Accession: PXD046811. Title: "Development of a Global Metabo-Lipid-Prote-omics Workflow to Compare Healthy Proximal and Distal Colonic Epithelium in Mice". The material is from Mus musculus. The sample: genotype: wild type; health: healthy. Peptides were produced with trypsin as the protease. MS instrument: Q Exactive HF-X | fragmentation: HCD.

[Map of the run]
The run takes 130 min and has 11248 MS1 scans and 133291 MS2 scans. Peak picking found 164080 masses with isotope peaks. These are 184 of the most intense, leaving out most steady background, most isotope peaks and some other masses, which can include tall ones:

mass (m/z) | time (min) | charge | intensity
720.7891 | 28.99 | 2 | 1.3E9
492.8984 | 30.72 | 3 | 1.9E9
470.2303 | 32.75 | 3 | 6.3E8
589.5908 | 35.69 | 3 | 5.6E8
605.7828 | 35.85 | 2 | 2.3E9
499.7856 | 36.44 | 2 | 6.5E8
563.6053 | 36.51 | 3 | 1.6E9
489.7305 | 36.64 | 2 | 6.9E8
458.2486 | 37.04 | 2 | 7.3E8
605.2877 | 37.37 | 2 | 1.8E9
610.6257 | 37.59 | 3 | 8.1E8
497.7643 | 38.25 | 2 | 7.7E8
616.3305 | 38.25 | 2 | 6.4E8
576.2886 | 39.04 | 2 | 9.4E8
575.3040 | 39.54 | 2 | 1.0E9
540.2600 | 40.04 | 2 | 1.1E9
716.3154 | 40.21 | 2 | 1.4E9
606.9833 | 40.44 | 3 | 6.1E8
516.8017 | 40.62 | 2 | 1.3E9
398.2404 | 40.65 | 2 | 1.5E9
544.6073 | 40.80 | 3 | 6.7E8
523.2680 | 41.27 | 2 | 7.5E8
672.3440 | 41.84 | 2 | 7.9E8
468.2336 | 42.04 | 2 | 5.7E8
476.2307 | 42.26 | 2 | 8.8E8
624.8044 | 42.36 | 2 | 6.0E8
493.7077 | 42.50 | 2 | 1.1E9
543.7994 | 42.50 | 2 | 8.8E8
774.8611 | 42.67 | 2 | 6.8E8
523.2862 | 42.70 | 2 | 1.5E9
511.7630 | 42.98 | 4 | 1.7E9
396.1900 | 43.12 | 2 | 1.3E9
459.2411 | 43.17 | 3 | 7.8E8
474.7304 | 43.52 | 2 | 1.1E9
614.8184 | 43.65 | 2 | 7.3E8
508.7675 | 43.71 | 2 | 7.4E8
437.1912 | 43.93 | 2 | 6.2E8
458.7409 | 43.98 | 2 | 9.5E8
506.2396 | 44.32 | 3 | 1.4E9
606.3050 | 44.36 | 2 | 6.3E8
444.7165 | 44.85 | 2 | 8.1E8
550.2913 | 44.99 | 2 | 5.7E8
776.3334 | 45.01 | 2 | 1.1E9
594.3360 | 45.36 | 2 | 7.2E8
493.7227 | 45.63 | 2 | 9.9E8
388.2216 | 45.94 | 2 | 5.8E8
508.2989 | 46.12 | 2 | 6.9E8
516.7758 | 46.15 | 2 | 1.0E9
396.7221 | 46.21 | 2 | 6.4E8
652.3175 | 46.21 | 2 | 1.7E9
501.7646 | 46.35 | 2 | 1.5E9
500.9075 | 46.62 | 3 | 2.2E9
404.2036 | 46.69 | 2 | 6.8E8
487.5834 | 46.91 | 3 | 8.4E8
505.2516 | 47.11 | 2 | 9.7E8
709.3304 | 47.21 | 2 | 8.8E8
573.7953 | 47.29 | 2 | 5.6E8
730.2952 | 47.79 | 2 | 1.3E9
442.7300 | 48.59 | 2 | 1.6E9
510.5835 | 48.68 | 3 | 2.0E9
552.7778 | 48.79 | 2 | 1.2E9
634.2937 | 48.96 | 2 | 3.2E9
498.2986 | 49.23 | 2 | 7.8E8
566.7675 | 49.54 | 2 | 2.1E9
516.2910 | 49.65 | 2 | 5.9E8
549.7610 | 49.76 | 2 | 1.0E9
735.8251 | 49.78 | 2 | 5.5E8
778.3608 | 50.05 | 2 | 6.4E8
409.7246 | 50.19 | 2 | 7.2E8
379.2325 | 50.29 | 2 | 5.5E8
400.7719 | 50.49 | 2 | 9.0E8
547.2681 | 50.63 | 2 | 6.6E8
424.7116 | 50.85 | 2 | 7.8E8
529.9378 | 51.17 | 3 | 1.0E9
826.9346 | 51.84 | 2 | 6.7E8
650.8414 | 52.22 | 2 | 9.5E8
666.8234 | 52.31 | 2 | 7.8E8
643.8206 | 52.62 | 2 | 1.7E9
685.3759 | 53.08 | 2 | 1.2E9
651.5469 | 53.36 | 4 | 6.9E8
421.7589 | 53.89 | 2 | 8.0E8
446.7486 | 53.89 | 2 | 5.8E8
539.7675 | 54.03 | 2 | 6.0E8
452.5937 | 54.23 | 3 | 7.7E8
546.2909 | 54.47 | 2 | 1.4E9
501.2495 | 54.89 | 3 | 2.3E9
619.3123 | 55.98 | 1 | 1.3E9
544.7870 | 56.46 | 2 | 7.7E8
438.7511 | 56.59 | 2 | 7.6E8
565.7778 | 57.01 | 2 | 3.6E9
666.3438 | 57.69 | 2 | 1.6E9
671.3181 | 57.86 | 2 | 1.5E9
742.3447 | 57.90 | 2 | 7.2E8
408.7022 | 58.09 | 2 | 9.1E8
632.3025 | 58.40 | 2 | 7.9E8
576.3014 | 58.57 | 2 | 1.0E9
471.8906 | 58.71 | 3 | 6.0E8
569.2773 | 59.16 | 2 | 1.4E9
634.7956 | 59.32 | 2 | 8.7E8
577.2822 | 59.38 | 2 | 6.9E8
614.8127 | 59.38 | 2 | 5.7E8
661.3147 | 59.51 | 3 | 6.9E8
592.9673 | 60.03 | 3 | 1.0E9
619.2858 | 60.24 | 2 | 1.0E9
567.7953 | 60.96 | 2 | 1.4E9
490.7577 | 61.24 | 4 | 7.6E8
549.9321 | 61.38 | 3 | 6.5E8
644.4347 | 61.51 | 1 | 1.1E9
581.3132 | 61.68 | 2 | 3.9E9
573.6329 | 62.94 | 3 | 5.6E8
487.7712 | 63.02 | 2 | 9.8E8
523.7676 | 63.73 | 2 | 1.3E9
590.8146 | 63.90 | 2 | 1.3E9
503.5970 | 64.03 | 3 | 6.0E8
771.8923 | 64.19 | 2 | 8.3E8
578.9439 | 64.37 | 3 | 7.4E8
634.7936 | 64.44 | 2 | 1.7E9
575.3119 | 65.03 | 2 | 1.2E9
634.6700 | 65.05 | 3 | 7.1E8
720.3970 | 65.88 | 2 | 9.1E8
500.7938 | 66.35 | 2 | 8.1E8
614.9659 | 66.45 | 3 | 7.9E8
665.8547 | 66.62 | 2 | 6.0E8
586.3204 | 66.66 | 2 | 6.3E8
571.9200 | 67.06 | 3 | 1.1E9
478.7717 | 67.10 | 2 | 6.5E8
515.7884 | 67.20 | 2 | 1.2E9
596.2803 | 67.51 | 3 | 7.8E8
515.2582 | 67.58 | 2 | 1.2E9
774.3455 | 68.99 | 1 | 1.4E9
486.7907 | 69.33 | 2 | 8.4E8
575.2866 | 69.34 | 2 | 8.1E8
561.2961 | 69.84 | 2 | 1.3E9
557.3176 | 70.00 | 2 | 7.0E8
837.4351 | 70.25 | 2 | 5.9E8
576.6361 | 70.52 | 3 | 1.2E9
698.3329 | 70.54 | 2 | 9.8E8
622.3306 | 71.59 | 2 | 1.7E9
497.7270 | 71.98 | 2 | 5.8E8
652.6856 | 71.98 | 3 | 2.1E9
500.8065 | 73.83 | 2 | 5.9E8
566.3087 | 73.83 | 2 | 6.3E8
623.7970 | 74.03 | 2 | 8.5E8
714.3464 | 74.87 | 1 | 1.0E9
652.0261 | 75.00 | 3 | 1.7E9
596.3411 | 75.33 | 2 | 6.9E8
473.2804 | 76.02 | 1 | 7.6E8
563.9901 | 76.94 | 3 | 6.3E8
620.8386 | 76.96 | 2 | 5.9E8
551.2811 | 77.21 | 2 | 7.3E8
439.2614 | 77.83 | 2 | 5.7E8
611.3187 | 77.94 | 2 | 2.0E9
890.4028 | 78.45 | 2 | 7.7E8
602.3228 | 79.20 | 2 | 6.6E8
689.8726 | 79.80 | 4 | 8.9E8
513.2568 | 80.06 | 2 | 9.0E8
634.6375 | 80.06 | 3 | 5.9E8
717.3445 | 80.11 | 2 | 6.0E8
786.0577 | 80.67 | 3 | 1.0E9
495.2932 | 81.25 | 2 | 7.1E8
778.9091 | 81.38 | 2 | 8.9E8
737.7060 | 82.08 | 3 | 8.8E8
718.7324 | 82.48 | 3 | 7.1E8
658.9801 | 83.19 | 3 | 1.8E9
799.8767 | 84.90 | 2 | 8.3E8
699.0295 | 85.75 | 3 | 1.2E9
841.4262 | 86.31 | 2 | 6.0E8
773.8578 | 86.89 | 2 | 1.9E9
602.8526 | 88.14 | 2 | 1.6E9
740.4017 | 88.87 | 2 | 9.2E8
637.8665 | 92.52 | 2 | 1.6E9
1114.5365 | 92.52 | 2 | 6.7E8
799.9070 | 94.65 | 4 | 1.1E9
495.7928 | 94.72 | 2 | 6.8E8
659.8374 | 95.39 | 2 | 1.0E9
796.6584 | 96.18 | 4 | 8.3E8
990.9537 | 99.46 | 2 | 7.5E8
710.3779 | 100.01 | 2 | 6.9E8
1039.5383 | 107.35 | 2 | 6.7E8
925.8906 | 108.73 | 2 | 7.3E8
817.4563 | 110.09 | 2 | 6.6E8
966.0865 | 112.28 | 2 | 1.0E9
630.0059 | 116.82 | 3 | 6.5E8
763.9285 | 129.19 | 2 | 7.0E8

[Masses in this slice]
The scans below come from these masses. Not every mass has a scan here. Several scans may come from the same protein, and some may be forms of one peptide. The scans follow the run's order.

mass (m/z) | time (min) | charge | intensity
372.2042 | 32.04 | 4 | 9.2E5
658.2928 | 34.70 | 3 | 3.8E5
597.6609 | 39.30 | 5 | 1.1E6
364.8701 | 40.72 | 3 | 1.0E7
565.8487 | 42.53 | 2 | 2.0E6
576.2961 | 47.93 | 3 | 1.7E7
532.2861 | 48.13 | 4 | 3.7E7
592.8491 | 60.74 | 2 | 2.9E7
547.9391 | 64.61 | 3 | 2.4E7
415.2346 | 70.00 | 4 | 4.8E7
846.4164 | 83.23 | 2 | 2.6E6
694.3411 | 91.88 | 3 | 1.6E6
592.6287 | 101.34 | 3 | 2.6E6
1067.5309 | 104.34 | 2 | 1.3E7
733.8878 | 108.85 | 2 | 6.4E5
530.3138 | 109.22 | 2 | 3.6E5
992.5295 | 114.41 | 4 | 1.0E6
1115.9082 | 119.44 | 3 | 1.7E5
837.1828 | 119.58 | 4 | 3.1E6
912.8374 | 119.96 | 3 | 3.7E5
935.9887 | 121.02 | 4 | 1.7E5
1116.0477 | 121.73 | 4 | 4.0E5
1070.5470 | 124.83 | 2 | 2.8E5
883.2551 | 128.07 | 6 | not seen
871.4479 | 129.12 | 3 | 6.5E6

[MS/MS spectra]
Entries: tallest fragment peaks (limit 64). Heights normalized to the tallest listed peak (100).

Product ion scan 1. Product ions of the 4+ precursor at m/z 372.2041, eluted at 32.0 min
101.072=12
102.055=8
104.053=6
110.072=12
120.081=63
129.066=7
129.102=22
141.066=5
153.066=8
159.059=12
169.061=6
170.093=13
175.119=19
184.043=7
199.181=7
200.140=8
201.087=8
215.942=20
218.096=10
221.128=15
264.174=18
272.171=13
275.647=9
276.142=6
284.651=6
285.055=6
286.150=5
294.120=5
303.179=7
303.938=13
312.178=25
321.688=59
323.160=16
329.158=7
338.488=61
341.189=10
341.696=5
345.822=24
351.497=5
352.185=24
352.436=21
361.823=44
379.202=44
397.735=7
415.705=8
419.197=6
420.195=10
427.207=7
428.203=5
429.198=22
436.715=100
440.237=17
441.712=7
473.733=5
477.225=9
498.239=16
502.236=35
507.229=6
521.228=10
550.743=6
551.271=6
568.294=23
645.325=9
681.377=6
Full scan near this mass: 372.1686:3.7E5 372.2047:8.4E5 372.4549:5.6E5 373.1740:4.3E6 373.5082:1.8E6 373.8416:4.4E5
Best hit: FKQSSNLIQHQR
Estimated probability: 99%
Fragment assignments:
120.081 imm. F
568.294 y4
175.119 y1
440.237 y3
110.072 imm. H
101.072 imm. Q
341.189 y5++
303.179 y2
397.735 y6++
681.377 y5
284.651 y4++
551.271 y4-NH3
276.142 y4-NH3++
286.150 y2-NH3

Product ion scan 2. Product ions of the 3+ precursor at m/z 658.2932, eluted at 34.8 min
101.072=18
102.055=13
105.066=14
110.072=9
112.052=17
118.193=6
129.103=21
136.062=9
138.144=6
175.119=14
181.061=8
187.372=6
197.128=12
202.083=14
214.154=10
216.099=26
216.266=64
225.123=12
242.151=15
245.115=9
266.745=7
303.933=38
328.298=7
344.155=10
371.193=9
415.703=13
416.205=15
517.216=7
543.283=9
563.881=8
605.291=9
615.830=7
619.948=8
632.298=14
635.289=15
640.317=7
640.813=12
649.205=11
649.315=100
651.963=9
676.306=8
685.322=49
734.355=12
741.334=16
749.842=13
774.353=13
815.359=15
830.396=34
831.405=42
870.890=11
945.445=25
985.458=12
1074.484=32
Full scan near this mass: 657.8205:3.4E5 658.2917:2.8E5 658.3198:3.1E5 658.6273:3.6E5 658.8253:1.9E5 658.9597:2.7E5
Best hit: SQQMEPSAEGGHVC(+57.02)TAQR
Estimated probability: 90%
Fragment assignments:
685.322 y13++
216.099 b2
101.072 imm. Q
741.334 y14-NH3++
635.289 y5
815.359 y15++
175.119 y1
749.842 y14++
102.055 imm. E
985.458 y9
734.355 y6
870.890 y16-NH3++
344.155 b3
110.072 imm. H
676.306 y13-H2O++

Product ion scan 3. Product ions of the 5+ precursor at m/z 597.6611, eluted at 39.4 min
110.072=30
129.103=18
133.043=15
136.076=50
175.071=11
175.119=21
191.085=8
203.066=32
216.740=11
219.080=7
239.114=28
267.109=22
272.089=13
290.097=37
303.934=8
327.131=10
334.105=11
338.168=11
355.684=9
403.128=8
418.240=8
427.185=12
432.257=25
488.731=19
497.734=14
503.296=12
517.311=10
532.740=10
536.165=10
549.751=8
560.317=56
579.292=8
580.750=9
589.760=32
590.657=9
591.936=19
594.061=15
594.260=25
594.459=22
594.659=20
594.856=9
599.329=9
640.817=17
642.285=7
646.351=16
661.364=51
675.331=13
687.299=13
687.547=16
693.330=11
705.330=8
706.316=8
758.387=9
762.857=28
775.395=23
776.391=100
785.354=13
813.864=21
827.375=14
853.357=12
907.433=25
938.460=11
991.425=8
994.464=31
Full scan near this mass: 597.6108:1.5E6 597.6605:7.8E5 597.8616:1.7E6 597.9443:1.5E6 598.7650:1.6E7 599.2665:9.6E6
Best hit: THTGEKPYQC(+57.02)EEC(+57.02)DKC(+57.02)FSQSSHLR
Estimated probability: 60%
Fragment assignments:
136.076 imm. Y
110.072 imm. H
239.114 b2
594.260 precursor-NH3^5
594.459 precursor-NH3^5 isotope
175.119 y1
594.659 precursor-NH3^5 2nd isotope
594.061 precursor-H2O^5
133.043 imm. C(cam)
827.375 y13++
355.684 y6-NH3++
599.329 y5
594.856 precursor-NH3^5 3rd isotope
Another precursor seems to contribute: HELQANC(+57.02)YEEVKDR (3+), giving b2 267.109, y3 418.240, y4 517.311, b5 579.292, y5 646.351, b6 693.330, y6 775.395, b7 853.357, y7 938.460

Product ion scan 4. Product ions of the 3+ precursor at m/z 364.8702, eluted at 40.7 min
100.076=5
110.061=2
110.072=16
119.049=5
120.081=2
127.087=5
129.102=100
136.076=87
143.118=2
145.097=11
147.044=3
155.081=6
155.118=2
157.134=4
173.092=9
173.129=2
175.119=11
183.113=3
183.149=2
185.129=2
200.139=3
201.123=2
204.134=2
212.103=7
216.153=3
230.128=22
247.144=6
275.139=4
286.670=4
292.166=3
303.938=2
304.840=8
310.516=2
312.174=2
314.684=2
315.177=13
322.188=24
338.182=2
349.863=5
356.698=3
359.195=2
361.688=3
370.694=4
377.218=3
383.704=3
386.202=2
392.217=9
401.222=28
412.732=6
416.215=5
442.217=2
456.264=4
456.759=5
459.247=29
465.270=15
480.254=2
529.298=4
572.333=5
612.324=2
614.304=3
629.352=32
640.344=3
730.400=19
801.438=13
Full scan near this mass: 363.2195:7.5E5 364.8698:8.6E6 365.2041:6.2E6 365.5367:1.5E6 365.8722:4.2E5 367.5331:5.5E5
Best hit: YKATGLHFR
Estimated probability: 99%
Fragment assignments:
136.076 imm. Y
629.352 y5
459.247 y3
401.222 y7++
322.188 y2
230.128 y3++
730.400 y6
110.072 imm. H
465.270 y8++
801.438 y7
315.177 y5++
145.097 int. AT-CO
175.119 y1
392.217 y7-H2O++
173.092 int. AT
155.081 int. AT-H2O
572.333 y4
456.759 y8-NH3++
286.670 y4++
456.264 y8-H2O++
275.139 b2-NH3
292.166 b2
356.698 y6-H2O++
200.139 int. KA
310.516 y8+++
120.081 imm. F
442.217 y3-NH3
359.195 precursor-NH3+++
612.324 y5-NH3

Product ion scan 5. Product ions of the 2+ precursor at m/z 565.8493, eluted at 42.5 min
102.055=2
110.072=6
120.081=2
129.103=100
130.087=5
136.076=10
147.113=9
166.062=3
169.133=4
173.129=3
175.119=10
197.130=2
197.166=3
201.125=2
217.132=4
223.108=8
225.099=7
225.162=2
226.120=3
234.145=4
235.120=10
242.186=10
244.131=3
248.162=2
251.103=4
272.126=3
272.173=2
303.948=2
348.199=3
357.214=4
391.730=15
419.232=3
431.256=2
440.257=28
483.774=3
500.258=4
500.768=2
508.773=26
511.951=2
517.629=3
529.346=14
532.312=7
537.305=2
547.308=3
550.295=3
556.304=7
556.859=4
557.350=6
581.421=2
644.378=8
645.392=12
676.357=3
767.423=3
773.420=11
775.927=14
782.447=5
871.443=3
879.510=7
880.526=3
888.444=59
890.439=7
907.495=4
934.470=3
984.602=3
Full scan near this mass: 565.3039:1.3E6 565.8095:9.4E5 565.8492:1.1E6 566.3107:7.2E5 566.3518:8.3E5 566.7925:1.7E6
Best hit: RVVLITSGGTK
Estimated probability: 90%
Fragment assignments:
129.103 y1-H2O
147.113 y1
130.087 y1-NH3
984.602 b10
581.421 b5
248.162 y2

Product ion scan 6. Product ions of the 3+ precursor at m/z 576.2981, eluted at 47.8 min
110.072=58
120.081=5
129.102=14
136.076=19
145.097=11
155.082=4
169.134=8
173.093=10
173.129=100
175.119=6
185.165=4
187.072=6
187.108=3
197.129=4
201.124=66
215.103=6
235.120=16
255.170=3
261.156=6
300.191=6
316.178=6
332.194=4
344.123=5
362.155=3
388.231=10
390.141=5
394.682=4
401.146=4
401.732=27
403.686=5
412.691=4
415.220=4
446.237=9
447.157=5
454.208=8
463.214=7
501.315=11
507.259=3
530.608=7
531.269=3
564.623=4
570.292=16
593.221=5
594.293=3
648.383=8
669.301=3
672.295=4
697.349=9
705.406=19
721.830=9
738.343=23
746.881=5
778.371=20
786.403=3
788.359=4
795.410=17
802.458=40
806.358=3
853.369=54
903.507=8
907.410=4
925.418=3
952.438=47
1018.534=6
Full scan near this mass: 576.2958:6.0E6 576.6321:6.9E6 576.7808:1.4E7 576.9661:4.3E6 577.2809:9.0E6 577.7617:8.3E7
Best hit: HPVSC(+57.02)KDTPGFIVNR
Estimated probability: 99%
Fragment assignments:
110.072 imm. H
802.458 y7
401.732 y7++
705.406 y6
795.410 y14++
235.120 b2
570.292 precursor-H2O+++
501.315 y4
388.231 y3
697.349 y12++
454.208 b8-H2O++
903.507 y8
648.383 y5
530.608 y14+++
463.214 b8++
1018.534 y9
316.178 b3-H2O
175.119 y1
746.881 y13++
120.081 imm. F
403.686 b7-H2O++
412.691 b7++
907.410 b8-H2O
806.358 b7-H2O
925.418 b8
786.403 y14-H2O++
Another precursor seems to contribute: SLVDYENANK (2+), giving b2 201.124, y2 261.156, b3 300.191, y3 332.194, b4 415.220, y4 446.237, y6 738.343, y7 853.369, y8 952.438

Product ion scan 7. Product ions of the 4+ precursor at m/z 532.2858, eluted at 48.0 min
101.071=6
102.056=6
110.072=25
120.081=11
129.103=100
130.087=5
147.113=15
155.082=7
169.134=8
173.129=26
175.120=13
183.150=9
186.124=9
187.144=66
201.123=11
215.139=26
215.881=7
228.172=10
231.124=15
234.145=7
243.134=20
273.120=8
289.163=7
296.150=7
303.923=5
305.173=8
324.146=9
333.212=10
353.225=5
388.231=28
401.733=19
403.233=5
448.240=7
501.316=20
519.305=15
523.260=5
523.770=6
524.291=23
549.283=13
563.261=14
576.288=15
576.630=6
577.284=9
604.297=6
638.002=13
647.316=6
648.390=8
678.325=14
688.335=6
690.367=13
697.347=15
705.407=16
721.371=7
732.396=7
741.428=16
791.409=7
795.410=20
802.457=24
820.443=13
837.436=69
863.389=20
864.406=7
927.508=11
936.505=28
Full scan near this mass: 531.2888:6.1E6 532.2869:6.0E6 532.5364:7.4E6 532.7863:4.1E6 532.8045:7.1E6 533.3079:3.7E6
Relative to scan 6, this peptide measures about 399.24 Da heavier. The peaks in common include scan 6's y3, y4, y5, y6, y7, y7++, y12++ and y14++.
Best hit: TLGKHPVSC(+57.02)KDTPGFIVNR
Estimated probability: 99%
Fragment assignments:
187.144 a2
388.231 y3
215.139 b2
110.072 imm. H
802.457 y7
795.410 y14++
501.316 y4
401.733 y7++
705.407 y6
519.305 b5-H2O
697.347 y12++
638.002 y17+++
175.120 y1
120.081 imm. F
648.390 y5
289.163 y2
Another precursor seems to contribute: KVFIEDVSK (2+), giving y1 147.113, b2 228.172, y2 234.145, y3 333.212, y4 448.240, y5 577.284, y6 690.367, b6 732.396, y7 837.436, y8 936.505

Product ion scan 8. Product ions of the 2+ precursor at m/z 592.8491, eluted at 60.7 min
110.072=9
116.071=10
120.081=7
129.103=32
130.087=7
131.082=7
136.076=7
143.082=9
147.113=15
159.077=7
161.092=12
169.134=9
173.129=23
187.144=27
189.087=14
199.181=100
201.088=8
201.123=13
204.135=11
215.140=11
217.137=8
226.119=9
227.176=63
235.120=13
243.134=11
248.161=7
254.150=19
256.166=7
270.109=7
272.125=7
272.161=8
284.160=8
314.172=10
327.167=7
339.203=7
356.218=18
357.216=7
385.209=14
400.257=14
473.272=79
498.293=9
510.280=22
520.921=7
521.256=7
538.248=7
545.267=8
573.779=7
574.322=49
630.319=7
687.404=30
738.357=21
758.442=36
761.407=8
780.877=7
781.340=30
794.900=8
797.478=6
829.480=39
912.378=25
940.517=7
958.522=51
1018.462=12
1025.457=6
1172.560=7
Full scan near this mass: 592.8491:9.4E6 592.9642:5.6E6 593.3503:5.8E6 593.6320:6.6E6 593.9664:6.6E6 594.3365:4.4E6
Best hit: LLEAAITPQTK
Estimated probability: 99%
Fragment assignments:
199.181 a2
473.272 y4
227.176 b2
958.522 y9
574.322 y5
829.480 y8
758.442 y7
129.103 y1-H2O
687.404 y6
187.144 int. IT-CO
356.218 b3
147.113 y1
385.209 int. LEAA
243.134 int. LE
215.140 int. IT
314.172 int. LEA
498.293 b5
143.082 int. AA
226.119 int. PQ
201.088 int. EA
357.216 int. AAIT
272.125 int. EAA
940.517 y9-H2O
327.167 int. TPQ
248.161 y2
130.087 y1-NH3
256.166 int. AAI
Another precursor seems to contribute: ASLMNEDFEK (2+), giving b2 159.077, b3 272.161, y4 538.248, y6 781.340, y7 912.378, y8 1025.457

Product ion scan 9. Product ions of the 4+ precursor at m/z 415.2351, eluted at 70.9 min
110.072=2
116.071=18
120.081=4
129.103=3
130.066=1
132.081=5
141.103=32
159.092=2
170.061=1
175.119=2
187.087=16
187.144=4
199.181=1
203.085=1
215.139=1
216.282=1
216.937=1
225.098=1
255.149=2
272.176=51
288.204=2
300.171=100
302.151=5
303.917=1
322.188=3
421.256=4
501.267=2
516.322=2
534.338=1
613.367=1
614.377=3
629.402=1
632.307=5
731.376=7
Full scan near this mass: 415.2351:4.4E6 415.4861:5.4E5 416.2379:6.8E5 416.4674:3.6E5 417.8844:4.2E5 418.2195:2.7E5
Best hit: HSLFATKPGGGALVFR
Estimated probability: 90%
Fragment assignments:
421.256 y3
120.081 imm. F
322.188 y2
175.119 y1
110.072 imm. H
225.098 b2
534.338 y4

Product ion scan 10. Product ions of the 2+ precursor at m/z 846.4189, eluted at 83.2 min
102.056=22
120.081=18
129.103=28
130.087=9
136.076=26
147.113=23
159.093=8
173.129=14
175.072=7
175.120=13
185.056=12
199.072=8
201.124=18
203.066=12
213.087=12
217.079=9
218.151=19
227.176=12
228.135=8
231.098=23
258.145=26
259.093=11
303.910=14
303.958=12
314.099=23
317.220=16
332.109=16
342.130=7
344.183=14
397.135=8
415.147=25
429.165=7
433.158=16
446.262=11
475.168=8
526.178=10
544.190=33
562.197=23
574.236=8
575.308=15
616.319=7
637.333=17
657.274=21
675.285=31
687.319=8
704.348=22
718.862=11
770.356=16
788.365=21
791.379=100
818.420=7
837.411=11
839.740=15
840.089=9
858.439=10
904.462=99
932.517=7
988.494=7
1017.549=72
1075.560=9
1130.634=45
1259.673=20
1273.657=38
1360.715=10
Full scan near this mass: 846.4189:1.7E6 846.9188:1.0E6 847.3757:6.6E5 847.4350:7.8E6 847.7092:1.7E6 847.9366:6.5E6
Best hit: DSETELLLSEEEVAK
Estimated probability: 99%
Fragment assignments:
791.379 y7
904.462 y8
1017.549 y9
1130.634 y10
544.190 b5-H2O
675.285 b6
129.103 y1-H2O
415.147 b4-H2O
314.099 b3-H2O
231.098 int. ET
562.197 b5
147.113 y1
704.348 y6
102.056 imm. E
657.274 b6-H2O
788.365 b7
1259.673 y11
218.151 y2
201.124 y2-NH3
433.158 b4
317.220 y3
770.356 b7-H2O
332.109 b3
575.308 y5
344.183 int. TEL
227.176 int. LL
203.066 b2
213.087 int. ET-H2O
185.056 b2-H2O
259.093 int. EE
446.262 y4
837.411 precursor-H2O++
1360.715 y12
130.087 y1-NH3
687.319 y6-NH3
475.168 int. SEEE
175.072 a2
988.494 b9

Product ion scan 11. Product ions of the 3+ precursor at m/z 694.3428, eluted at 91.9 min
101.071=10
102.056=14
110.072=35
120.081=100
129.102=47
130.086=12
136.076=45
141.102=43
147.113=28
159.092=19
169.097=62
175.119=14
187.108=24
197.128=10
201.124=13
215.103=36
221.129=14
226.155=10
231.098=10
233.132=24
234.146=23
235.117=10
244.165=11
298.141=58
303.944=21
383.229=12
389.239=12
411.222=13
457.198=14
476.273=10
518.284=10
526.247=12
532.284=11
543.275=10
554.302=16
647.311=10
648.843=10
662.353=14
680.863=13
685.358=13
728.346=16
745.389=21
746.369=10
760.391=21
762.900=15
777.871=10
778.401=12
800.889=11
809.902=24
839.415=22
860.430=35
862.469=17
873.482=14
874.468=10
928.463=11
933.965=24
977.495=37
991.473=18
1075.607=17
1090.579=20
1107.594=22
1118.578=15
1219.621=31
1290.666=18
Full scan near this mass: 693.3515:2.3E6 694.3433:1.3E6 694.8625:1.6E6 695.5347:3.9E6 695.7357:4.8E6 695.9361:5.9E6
Best hit: VDFTEEEINNMKIELEK
Estimated probability: 99%
Fragment assignments:
120.081 imm. F
129.102 y1-H2O
215.103 b2
860.430 y14++
147.113 y1
809.902 y13++
933.965 y15++
187.108 a2
745.389 y12++
991.473 y16++
1118.578 y9
102.056 imm. E
873.482 y7-NH3
680.863 y11++
389.239 y3
130.086 y1-NH3
800.889 y13-H2O++
518.284 y4

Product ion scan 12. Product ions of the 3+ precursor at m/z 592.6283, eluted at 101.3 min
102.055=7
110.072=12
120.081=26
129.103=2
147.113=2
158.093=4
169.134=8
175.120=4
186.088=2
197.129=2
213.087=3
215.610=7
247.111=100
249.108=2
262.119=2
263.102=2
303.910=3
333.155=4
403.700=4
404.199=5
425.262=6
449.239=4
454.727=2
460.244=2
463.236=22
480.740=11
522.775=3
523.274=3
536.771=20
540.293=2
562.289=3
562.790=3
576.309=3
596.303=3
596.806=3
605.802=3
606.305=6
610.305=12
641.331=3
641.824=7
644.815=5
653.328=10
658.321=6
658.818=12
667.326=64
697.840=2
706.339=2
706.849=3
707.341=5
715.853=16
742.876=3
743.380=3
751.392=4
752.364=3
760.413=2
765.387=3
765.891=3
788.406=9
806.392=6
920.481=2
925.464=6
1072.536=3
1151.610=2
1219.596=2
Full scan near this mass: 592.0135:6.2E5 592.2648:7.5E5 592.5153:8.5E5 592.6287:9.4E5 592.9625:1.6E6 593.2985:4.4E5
Best hit: QDRFAGLHFFNPVPM
Estimated probability: 99%
Fragment assignments:
247.111 y2
667.326 b11++
120.081 imm. F
463.236 b8++
536.771 b9++
715.853 b12++
610.305 b10++
110.072 imm. H
658.818 b11-NH3++
788.406 b7
169.134 int. PV-CO
925.464 b8
658.321 b11-H2O++
707.341 b12-NH3++
765.891 b13++ isotope
706.849 b12-H2O++
765.387 b13++
1072.536 b9
454.727 b8-NH3++
1219.596 b10
262.119 int. FN
760.413 a7
197.129 int. PV

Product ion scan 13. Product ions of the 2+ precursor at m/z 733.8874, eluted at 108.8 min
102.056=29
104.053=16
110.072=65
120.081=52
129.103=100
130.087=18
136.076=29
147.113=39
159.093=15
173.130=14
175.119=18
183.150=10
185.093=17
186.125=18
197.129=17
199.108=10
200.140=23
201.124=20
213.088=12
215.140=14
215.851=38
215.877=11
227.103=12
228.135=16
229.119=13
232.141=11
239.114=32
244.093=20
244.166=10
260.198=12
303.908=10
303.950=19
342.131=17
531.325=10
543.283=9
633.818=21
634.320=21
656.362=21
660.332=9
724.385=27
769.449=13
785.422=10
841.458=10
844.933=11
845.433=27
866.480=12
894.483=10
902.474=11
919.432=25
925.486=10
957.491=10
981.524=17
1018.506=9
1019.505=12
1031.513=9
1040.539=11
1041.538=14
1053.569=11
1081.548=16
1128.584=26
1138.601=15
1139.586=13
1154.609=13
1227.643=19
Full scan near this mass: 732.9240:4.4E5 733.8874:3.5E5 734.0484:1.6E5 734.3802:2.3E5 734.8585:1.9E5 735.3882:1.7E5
Best hit: HTVFSIITNFMR as its M+1 isotope
Estimated probability: 80%
Fragment assignments:
110.072 imm. H
120.081 imm. F
239.114 b2
724.385 precursor-H2O++
1128.584 y9
1227.643 y10
175.119 y1
981.524 y8
104.053 imm. M
894.483 y7

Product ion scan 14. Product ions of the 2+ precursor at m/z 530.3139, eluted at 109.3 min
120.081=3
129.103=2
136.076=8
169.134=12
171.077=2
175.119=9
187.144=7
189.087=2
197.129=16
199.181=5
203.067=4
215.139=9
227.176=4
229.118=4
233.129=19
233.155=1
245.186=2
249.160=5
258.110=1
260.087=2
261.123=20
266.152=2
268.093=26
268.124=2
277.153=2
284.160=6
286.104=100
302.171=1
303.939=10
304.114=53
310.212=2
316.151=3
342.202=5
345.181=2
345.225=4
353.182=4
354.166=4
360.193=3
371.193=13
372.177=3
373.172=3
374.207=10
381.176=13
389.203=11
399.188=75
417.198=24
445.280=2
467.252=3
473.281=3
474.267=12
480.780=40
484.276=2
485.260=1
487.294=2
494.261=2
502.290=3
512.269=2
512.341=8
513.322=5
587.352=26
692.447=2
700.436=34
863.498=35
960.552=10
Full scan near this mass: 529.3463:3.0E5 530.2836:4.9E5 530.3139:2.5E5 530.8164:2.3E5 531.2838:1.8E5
Best hit: VPYLIEAVR
Estimated probability: 99%
Fragment assignments:
480.780 y8++
863.498 y7
700.436 y6
587.352 y5
197.129 b2
169.134 a2
474.267 y4
374.207 int. PYL
960.552 y8
175.119 y1
136.076 imm. Y
345.225 y3
360.193 b3
473.281 b4
487.294 int. PYLI
445.280 a4

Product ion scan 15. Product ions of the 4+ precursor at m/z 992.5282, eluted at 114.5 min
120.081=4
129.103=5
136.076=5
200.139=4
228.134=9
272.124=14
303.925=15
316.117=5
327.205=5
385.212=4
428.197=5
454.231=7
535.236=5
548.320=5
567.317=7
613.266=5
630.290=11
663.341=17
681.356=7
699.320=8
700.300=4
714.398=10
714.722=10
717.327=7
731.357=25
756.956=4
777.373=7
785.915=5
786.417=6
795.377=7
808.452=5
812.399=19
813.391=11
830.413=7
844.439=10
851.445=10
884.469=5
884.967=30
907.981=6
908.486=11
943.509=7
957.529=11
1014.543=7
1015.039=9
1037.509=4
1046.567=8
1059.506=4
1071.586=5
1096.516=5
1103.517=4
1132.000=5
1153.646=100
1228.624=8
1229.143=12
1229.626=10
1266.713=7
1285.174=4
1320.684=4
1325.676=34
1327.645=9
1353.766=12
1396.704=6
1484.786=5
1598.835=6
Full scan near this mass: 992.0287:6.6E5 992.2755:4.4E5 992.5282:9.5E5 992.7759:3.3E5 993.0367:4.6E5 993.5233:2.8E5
Best hit: RVAADTFTALKNPNAMLVNLEEGLAPTYQDVLYQAK as its M+2 isotope
Estimated probability: 85%
Fragment assignments:
1325.676 y11
663.341 y11++
957.529 b18++
908.486 b17++ isotope
844.439 b8-H2O
851.445 b16++
714.398 b20+++
1229.626 y10 isotope
1015.039 b19++ isotope
1046.567 b10
1228.624 y10
1014.543 b19++
907.981 b17++
1396.704 y12
786.417 b15++ isotope
327.205 int. LVN
785.915 b15++
129.103 y1-H2O
316.117 int. EEG
136.076 imm. Y
1320.684 b25++
1285.174 b24++
120.081 b2-NH3++
200.139 y2-H2O

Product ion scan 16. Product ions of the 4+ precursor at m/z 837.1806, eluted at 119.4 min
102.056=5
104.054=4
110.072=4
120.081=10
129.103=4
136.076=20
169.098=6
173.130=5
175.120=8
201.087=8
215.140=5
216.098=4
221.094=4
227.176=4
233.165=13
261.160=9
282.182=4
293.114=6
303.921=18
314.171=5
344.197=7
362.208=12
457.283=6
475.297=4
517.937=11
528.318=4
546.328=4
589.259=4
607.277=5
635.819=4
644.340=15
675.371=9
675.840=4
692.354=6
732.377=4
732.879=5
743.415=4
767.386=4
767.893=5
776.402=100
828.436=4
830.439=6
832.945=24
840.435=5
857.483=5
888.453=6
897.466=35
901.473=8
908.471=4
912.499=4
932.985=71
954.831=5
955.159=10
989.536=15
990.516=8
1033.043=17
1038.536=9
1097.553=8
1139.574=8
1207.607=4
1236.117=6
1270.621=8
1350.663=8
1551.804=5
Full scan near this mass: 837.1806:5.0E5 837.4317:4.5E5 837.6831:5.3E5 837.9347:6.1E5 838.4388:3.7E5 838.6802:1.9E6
Best hit: LFTLAESLGGYESLAELPAIMTHASVPEKDR
Estimated probability: 99%
Fragment assignments:
776.402 y14++
932.985 y17++
897.466 y16++
832.945 y15++
136.076 imm. Y
1033.043 y19++
644.340 y5
989.536 b10
233.165 a2
362.208 b3
517.937 y14+++
120.081 imm. F
261.160 b2
1038.536 y9
675.371 b6
1270.621 y11
901.473 y8
1097.553 y20++
175.120 y1
1139.574 y10
1350.663 b13-H2O
201.087 int. AE
344.197 b3-H2O
457.283 b4-H2O
1236.117 y23++
692.354 y12++
830.439 y7
293.114 int. YE
888.453 y16-H2O++
169.098 int. PA
215.140 int. TL
102.056 imm. E
857.483 b8-H2O
314.171 int. LAE
1551.804 y14
767.893 y14-NH3++
635.819 y11++
528.318 b5-H2O
1207.607 y22++
475.297 b4
282.182 int. LPA
546.328 b5
221.094 int. GY
743.415 y6
104.054 imm. M
110.072 imm. H

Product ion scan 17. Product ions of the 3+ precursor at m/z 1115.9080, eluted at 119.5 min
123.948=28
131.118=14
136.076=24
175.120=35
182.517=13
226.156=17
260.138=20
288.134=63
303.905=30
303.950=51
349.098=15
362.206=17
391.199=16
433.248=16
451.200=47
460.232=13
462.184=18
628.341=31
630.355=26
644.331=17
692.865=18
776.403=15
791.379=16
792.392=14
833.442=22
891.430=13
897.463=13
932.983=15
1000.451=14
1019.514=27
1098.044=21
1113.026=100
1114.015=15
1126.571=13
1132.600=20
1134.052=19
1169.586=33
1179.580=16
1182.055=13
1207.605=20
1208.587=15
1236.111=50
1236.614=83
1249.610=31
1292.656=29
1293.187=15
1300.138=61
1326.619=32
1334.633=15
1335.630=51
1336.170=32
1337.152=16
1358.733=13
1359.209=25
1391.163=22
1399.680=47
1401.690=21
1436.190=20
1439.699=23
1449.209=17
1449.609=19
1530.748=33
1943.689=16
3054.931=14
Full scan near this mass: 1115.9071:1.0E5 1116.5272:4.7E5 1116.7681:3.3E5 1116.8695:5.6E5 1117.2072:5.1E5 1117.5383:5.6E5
The same neutral mass as scan 16, in a different charge state and at about the same time. The peaks in common include scan 16's b3, y1, y5, y14++, y16++, y17++, y22++ and y23++.
Best hit: LFTLAESLGGYESLAELPAIMTHASVPEKDR
Estimated probability: 90%
Fragment assignments:
1236.614 y23++ isotope
1236.111 y23++
175.120 y1
1336.170 y25++
1292.656 y24++
136.076 imm. Y
1207.605 y22++
362.206 b3
644.331 y5
932.983 y17++
776.403 y14++
897.463 y16++

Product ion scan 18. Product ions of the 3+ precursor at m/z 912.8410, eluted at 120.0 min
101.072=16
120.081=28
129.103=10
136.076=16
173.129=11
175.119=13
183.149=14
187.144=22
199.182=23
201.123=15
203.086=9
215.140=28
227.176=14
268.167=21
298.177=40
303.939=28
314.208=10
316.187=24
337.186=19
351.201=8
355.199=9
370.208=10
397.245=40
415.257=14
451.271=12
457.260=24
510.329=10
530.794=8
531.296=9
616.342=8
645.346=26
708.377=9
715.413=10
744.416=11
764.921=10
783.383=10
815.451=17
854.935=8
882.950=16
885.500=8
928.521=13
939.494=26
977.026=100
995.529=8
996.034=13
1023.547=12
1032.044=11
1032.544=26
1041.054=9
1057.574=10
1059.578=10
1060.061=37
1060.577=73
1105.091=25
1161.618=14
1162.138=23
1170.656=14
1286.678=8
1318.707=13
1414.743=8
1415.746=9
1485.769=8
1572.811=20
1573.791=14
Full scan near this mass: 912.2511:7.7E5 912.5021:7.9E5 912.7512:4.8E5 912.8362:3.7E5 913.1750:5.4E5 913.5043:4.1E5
Best hit: TLTVLGAQPGLLSAEDLELAVGHLYR
Estimated probability: 99%
Fragment assignments:
977.026 y18++
298.177 b3-H2O
397.245 b4-H2O
215.140 b2
645.346 y5
1032.544 y19-NH3++
1105.091 y21++
316.187 b3
199.182 int. LL-CO
187.144 a2
268.167 int. PGL
1572.811 y14
815.451 y7
101.072 imm. Q
136.076 imm. Y
201.123 int. TV
227.176 int. LL
415.257 b4
1161.618 y22++
1170.656 y10
928.521 y8
175.119 y1
451.271 y3
173.129 int. TV-CO
1032.044 y19-H2O++
744.416 y6
510.329 b5-H2O
314.208 int. LTV
1057.574 y9
370.208 int. LGAQ
1415.746 y12 isotope
1041.054 y19++
1485.769 y13
1414.743 y12

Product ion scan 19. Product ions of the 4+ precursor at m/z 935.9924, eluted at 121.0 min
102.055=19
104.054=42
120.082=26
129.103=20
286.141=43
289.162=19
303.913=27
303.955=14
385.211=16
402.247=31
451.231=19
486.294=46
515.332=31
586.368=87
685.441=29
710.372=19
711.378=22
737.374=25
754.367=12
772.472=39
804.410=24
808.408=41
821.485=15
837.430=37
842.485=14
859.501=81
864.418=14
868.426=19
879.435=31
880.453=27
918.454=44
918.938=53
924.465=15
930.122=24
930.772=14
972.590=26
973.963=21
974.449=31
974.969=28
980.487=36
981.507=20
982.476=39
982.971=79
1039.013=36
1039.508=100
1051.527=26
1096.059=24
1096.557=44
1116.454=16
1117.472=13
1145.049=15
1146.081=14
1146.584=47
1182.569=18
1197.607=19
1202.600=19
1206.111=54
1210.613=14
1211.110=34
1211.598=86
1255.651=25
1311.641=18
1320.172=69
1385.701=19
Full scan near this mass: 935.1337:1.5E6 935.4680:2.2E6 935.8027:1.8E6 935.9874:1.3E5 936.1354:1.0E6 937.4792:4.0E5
Best hit: unassigned

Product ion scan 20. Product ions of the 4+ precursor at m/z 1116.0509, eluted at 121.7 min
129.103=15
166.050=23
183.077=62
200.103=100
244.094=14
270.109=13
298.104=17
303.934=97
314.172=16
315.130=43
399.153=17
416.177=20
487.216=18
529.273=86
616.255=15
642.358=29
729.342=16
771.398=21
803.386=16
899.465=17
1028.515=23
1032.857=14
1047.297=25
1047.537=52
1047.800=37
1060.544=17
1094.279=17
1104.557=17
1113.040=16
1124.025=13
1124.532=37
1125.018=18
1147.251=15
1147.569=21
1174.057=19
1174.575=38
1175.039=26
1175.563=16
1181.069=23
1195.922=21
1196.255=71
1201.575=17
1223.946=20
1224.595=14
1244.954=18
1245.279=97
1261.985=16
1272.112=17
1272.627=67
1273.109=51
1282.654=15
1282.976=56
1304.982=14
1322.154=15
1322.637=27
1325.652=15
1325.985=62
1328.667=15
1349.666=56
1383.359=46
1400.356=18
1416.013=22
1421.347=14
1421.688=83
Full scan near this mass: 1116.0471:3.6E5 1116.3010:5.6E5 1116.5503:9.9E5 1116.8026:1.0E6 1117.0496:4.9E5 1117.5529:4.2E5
Best hit: AQDTAELFFEDVRLPANALLGEENKGFYYLM(+15.99)QELPQER
Estimated probability: 90%
Fragment assignments:
200.103 b2
529.273 y4
1196.255 y30+++ isotope
1272.627 y21++
1325.985 y33+++ isotope
183.077 b2-NH3
315.130 b3
642.358 y5
1322.637 y10
771.398 y6
1195.922 y30+++
416.177 b4
1244.954 y31+++
487.216 b5
298.104 b3-NH3
899.465 y7
399.153 b4-NH3
314.172 int. AEL
729.342 b7
616.255 b6
1325.652 y33+++
1282.654 y32+++
1421.347 y36+++
1124.025 y18++

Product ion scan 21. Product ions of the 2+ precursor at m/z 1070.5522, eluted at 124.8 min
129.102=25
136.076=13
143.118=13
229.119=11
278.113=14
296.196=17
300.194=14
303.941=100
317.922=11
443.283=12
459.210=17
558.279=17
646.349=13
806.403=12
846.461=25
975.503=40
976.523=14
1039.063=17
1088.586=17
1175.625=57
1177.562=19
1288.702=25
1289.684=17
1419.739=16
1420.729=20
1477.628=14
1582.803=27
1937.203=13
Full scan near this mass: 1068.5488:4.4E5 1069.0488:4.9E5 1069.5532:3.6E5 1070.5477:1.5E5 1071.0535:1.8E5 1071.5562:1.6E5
Best hit: TVEEVYMLSIESLAEVTAR
Estimated probability: 99%
Fragment assignments:
1175.625 y11
975.503 y9
1582.803 y14
1288.702 y12
846.461 y8
1088.586 y10
459.210 b4
1419.739 y13
646.349 y6
136.076 imm. Y

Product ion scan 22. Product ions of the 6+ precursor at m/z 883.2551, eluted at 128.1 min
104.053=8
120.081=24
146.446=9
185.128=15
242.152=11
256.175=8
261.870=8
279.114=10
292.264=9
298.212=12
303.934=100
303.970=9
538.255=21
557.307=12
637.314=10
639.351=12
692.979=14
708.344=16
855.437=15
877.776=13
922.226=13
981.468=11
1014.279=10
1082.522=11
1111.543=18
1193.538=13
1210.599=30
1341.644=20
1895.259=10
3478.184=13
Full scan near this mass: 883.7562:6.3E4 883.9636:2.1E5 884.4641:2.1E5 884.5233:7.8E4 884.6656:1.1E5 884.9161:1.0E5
Best hit: unidentified

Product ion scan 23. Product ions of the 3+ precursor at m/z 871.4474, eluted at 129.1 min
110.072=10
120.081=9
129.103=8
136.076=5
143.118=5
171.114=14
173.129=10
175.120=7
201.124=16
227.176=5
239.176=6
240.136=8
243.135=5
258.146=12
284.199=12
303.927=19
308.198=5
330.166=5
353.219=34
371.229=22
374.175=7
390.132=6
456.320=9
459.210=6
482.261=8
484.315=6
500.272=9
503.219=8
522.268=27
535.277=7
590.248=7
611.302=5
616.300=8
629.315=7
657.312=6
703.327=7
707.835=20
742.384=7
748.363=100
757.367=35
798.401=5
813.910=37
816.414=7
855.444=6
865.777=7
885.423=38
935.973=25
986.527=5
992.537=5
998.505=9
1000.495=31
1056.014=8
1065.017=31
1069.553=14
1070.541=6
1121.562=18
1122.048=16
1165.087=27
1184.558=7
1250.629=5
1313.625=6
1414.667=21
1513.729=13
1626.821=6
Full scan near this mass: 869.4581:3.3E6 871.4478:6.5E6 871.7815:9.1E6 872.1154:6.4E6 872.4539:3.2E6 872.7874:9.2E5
Best hit: LGISLEEMLLVTEDALHPEPYSR
Estimated probability: 99%
Fragment assignments:
748.363 y6
885.423 y7
813.910 y14++
757.367 y13++
353.219 b4-H2O
1065.017 y18++
1000.495 y17++
522.268 y4
1165.087 y20++
935.973 y16++
371.229 b4
1414.667 y12
707.835 y12++
1121.562 y19++
201.124 int. IS
1069.553 y9
171.114 b2
1513.729 y13
258.146 int. GIS
284.199 b3
173.129 int. IS-CO
110.072 imm. H
456.320 a5
998.505 y8
503.219 int. LEEM
1056.014 y18-H2O++
240.136 int. GIS-H2O
1184.558 y10
535.277 y9++
374.175 int. EML
175.120 y1
865.777 precursor-NH3+++
1313.625 y11
1626.821 y14
459.210 int. SLEE
390.132 int. EEM
657.312 y11++
855.444 b8-H2O
484.315 b5
143.118 a2
986.527 b9
243.135 int. LE
136.076 imm. Y
227.176 int. LL
330.166 int. SLE

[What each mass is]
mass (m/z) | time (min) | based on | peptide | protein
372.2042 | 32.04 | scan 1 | FKQSSNLIQHQR | Znf22
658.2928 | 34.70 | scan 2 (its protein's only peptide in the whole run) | SQQMEPSAEGGHVC(+57.02)TAQR | Tnip2 (rests on one peptide)
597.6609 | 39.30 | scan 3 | THTGEKPYQC(+57.02)EEC(+57.02)DKC(+57.02)FSQSSHLR (uncertain) | Znf22, if the peptide is right
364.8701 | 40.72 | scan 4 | YKATGLHFR | Iqgap1
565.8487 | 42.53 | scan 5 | RVVLITSGGTK | Ppcs
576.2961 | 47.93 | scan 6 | HPVSC(+57.02)KDTPGFIVNR | Hadh
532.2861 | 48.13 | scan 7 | TLGKHPVSC(+57.02)KDTPGFIVNR | Hadh
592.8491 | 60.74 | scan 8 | LLEAAITPQTK | Cth
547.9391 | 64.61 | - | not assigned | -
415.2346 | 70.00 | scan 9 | HSLFATKPGGGALVFR | Galk2
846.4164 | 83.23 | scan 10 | DSETELLLSEEEVAK | Ppcs
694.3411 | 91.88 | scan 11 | VDFTEEEINNMKIELEK | Iqgap1
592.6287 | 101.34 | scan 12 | QDRFAGLHFFNPVPM | Hadh
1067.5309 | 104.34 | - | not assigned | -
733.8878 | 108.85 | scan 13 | HTVFSIITNFMR as its M+1 isotope (uncertain) | Mms19, if the peptide is right
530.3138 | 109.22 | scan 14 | VPYLIEAVR | Hadh
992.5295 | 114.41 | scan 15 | RVAADTFTALKNPNAMLVNLEEGLAPTYQDVLYQAK as its M+2 isotope | Iqgap1
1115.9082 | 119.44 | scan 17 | LFTLAESLGGYESLAELPAIMTHASVPEKDR | Cth
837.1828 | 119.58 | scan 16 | LFTLAESLGGYESLAELPAIMTHASVPEKDR | Cth
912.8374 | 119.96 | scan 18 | TLTVLGAQPGLLSAEDLELAVGHLYR | Mms19
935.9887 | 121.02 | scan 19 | not assigned | -
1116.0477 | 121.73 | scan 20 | AQDTAELFFEDVRLPANALLGEENKGFYYLM(+15.99)QELPQER | Acadl
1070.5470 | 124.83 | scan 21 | TVEEVYMLSIESLAEVTAR | Fam114a1
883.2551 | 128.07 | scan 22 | not assigned | -
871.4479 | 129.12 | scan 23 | LGISLEEMLLVTEDALHPEPYSR | Galk2

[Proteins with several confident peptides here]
- Scans 4, 11 and 15: 3 peptides of Ras GTPase-activating-like protein IQGAP1 (Iqgap1, Q9JKF1). These scans cover residues 103-111, 175-191 and 231-266 of its 1657 residues.
- Scans 5 and 10: 2 peptides of Phosphopantothenate--cysteine ligase (Ppcs, Q8VDG5). These scans cover residues 36-46 and 273-287 of its 311 residues.
- Scans 6, 7, 12 and 14: 4 peptides of Hydroxyacyl-coenzyme A dehydrogenase, mitochondrial (Hadh, Q61425). These scans cover residues 163-177, 203-221 and 224-232 of its 314 residues.
- Scans 8, 16 and 17: 2 peptides of Cystathionine gamma-lyase (Cth, Q8VCN5). These scans cover residues 141-151 and 333-363 of its 398 residues.
- Scans 9 and 23: 2 peptides of N-acetylgalactosamine kinase (Galk2, Q68FH4). These scans cover residues 275-297 and 441-456 of its 458 residues.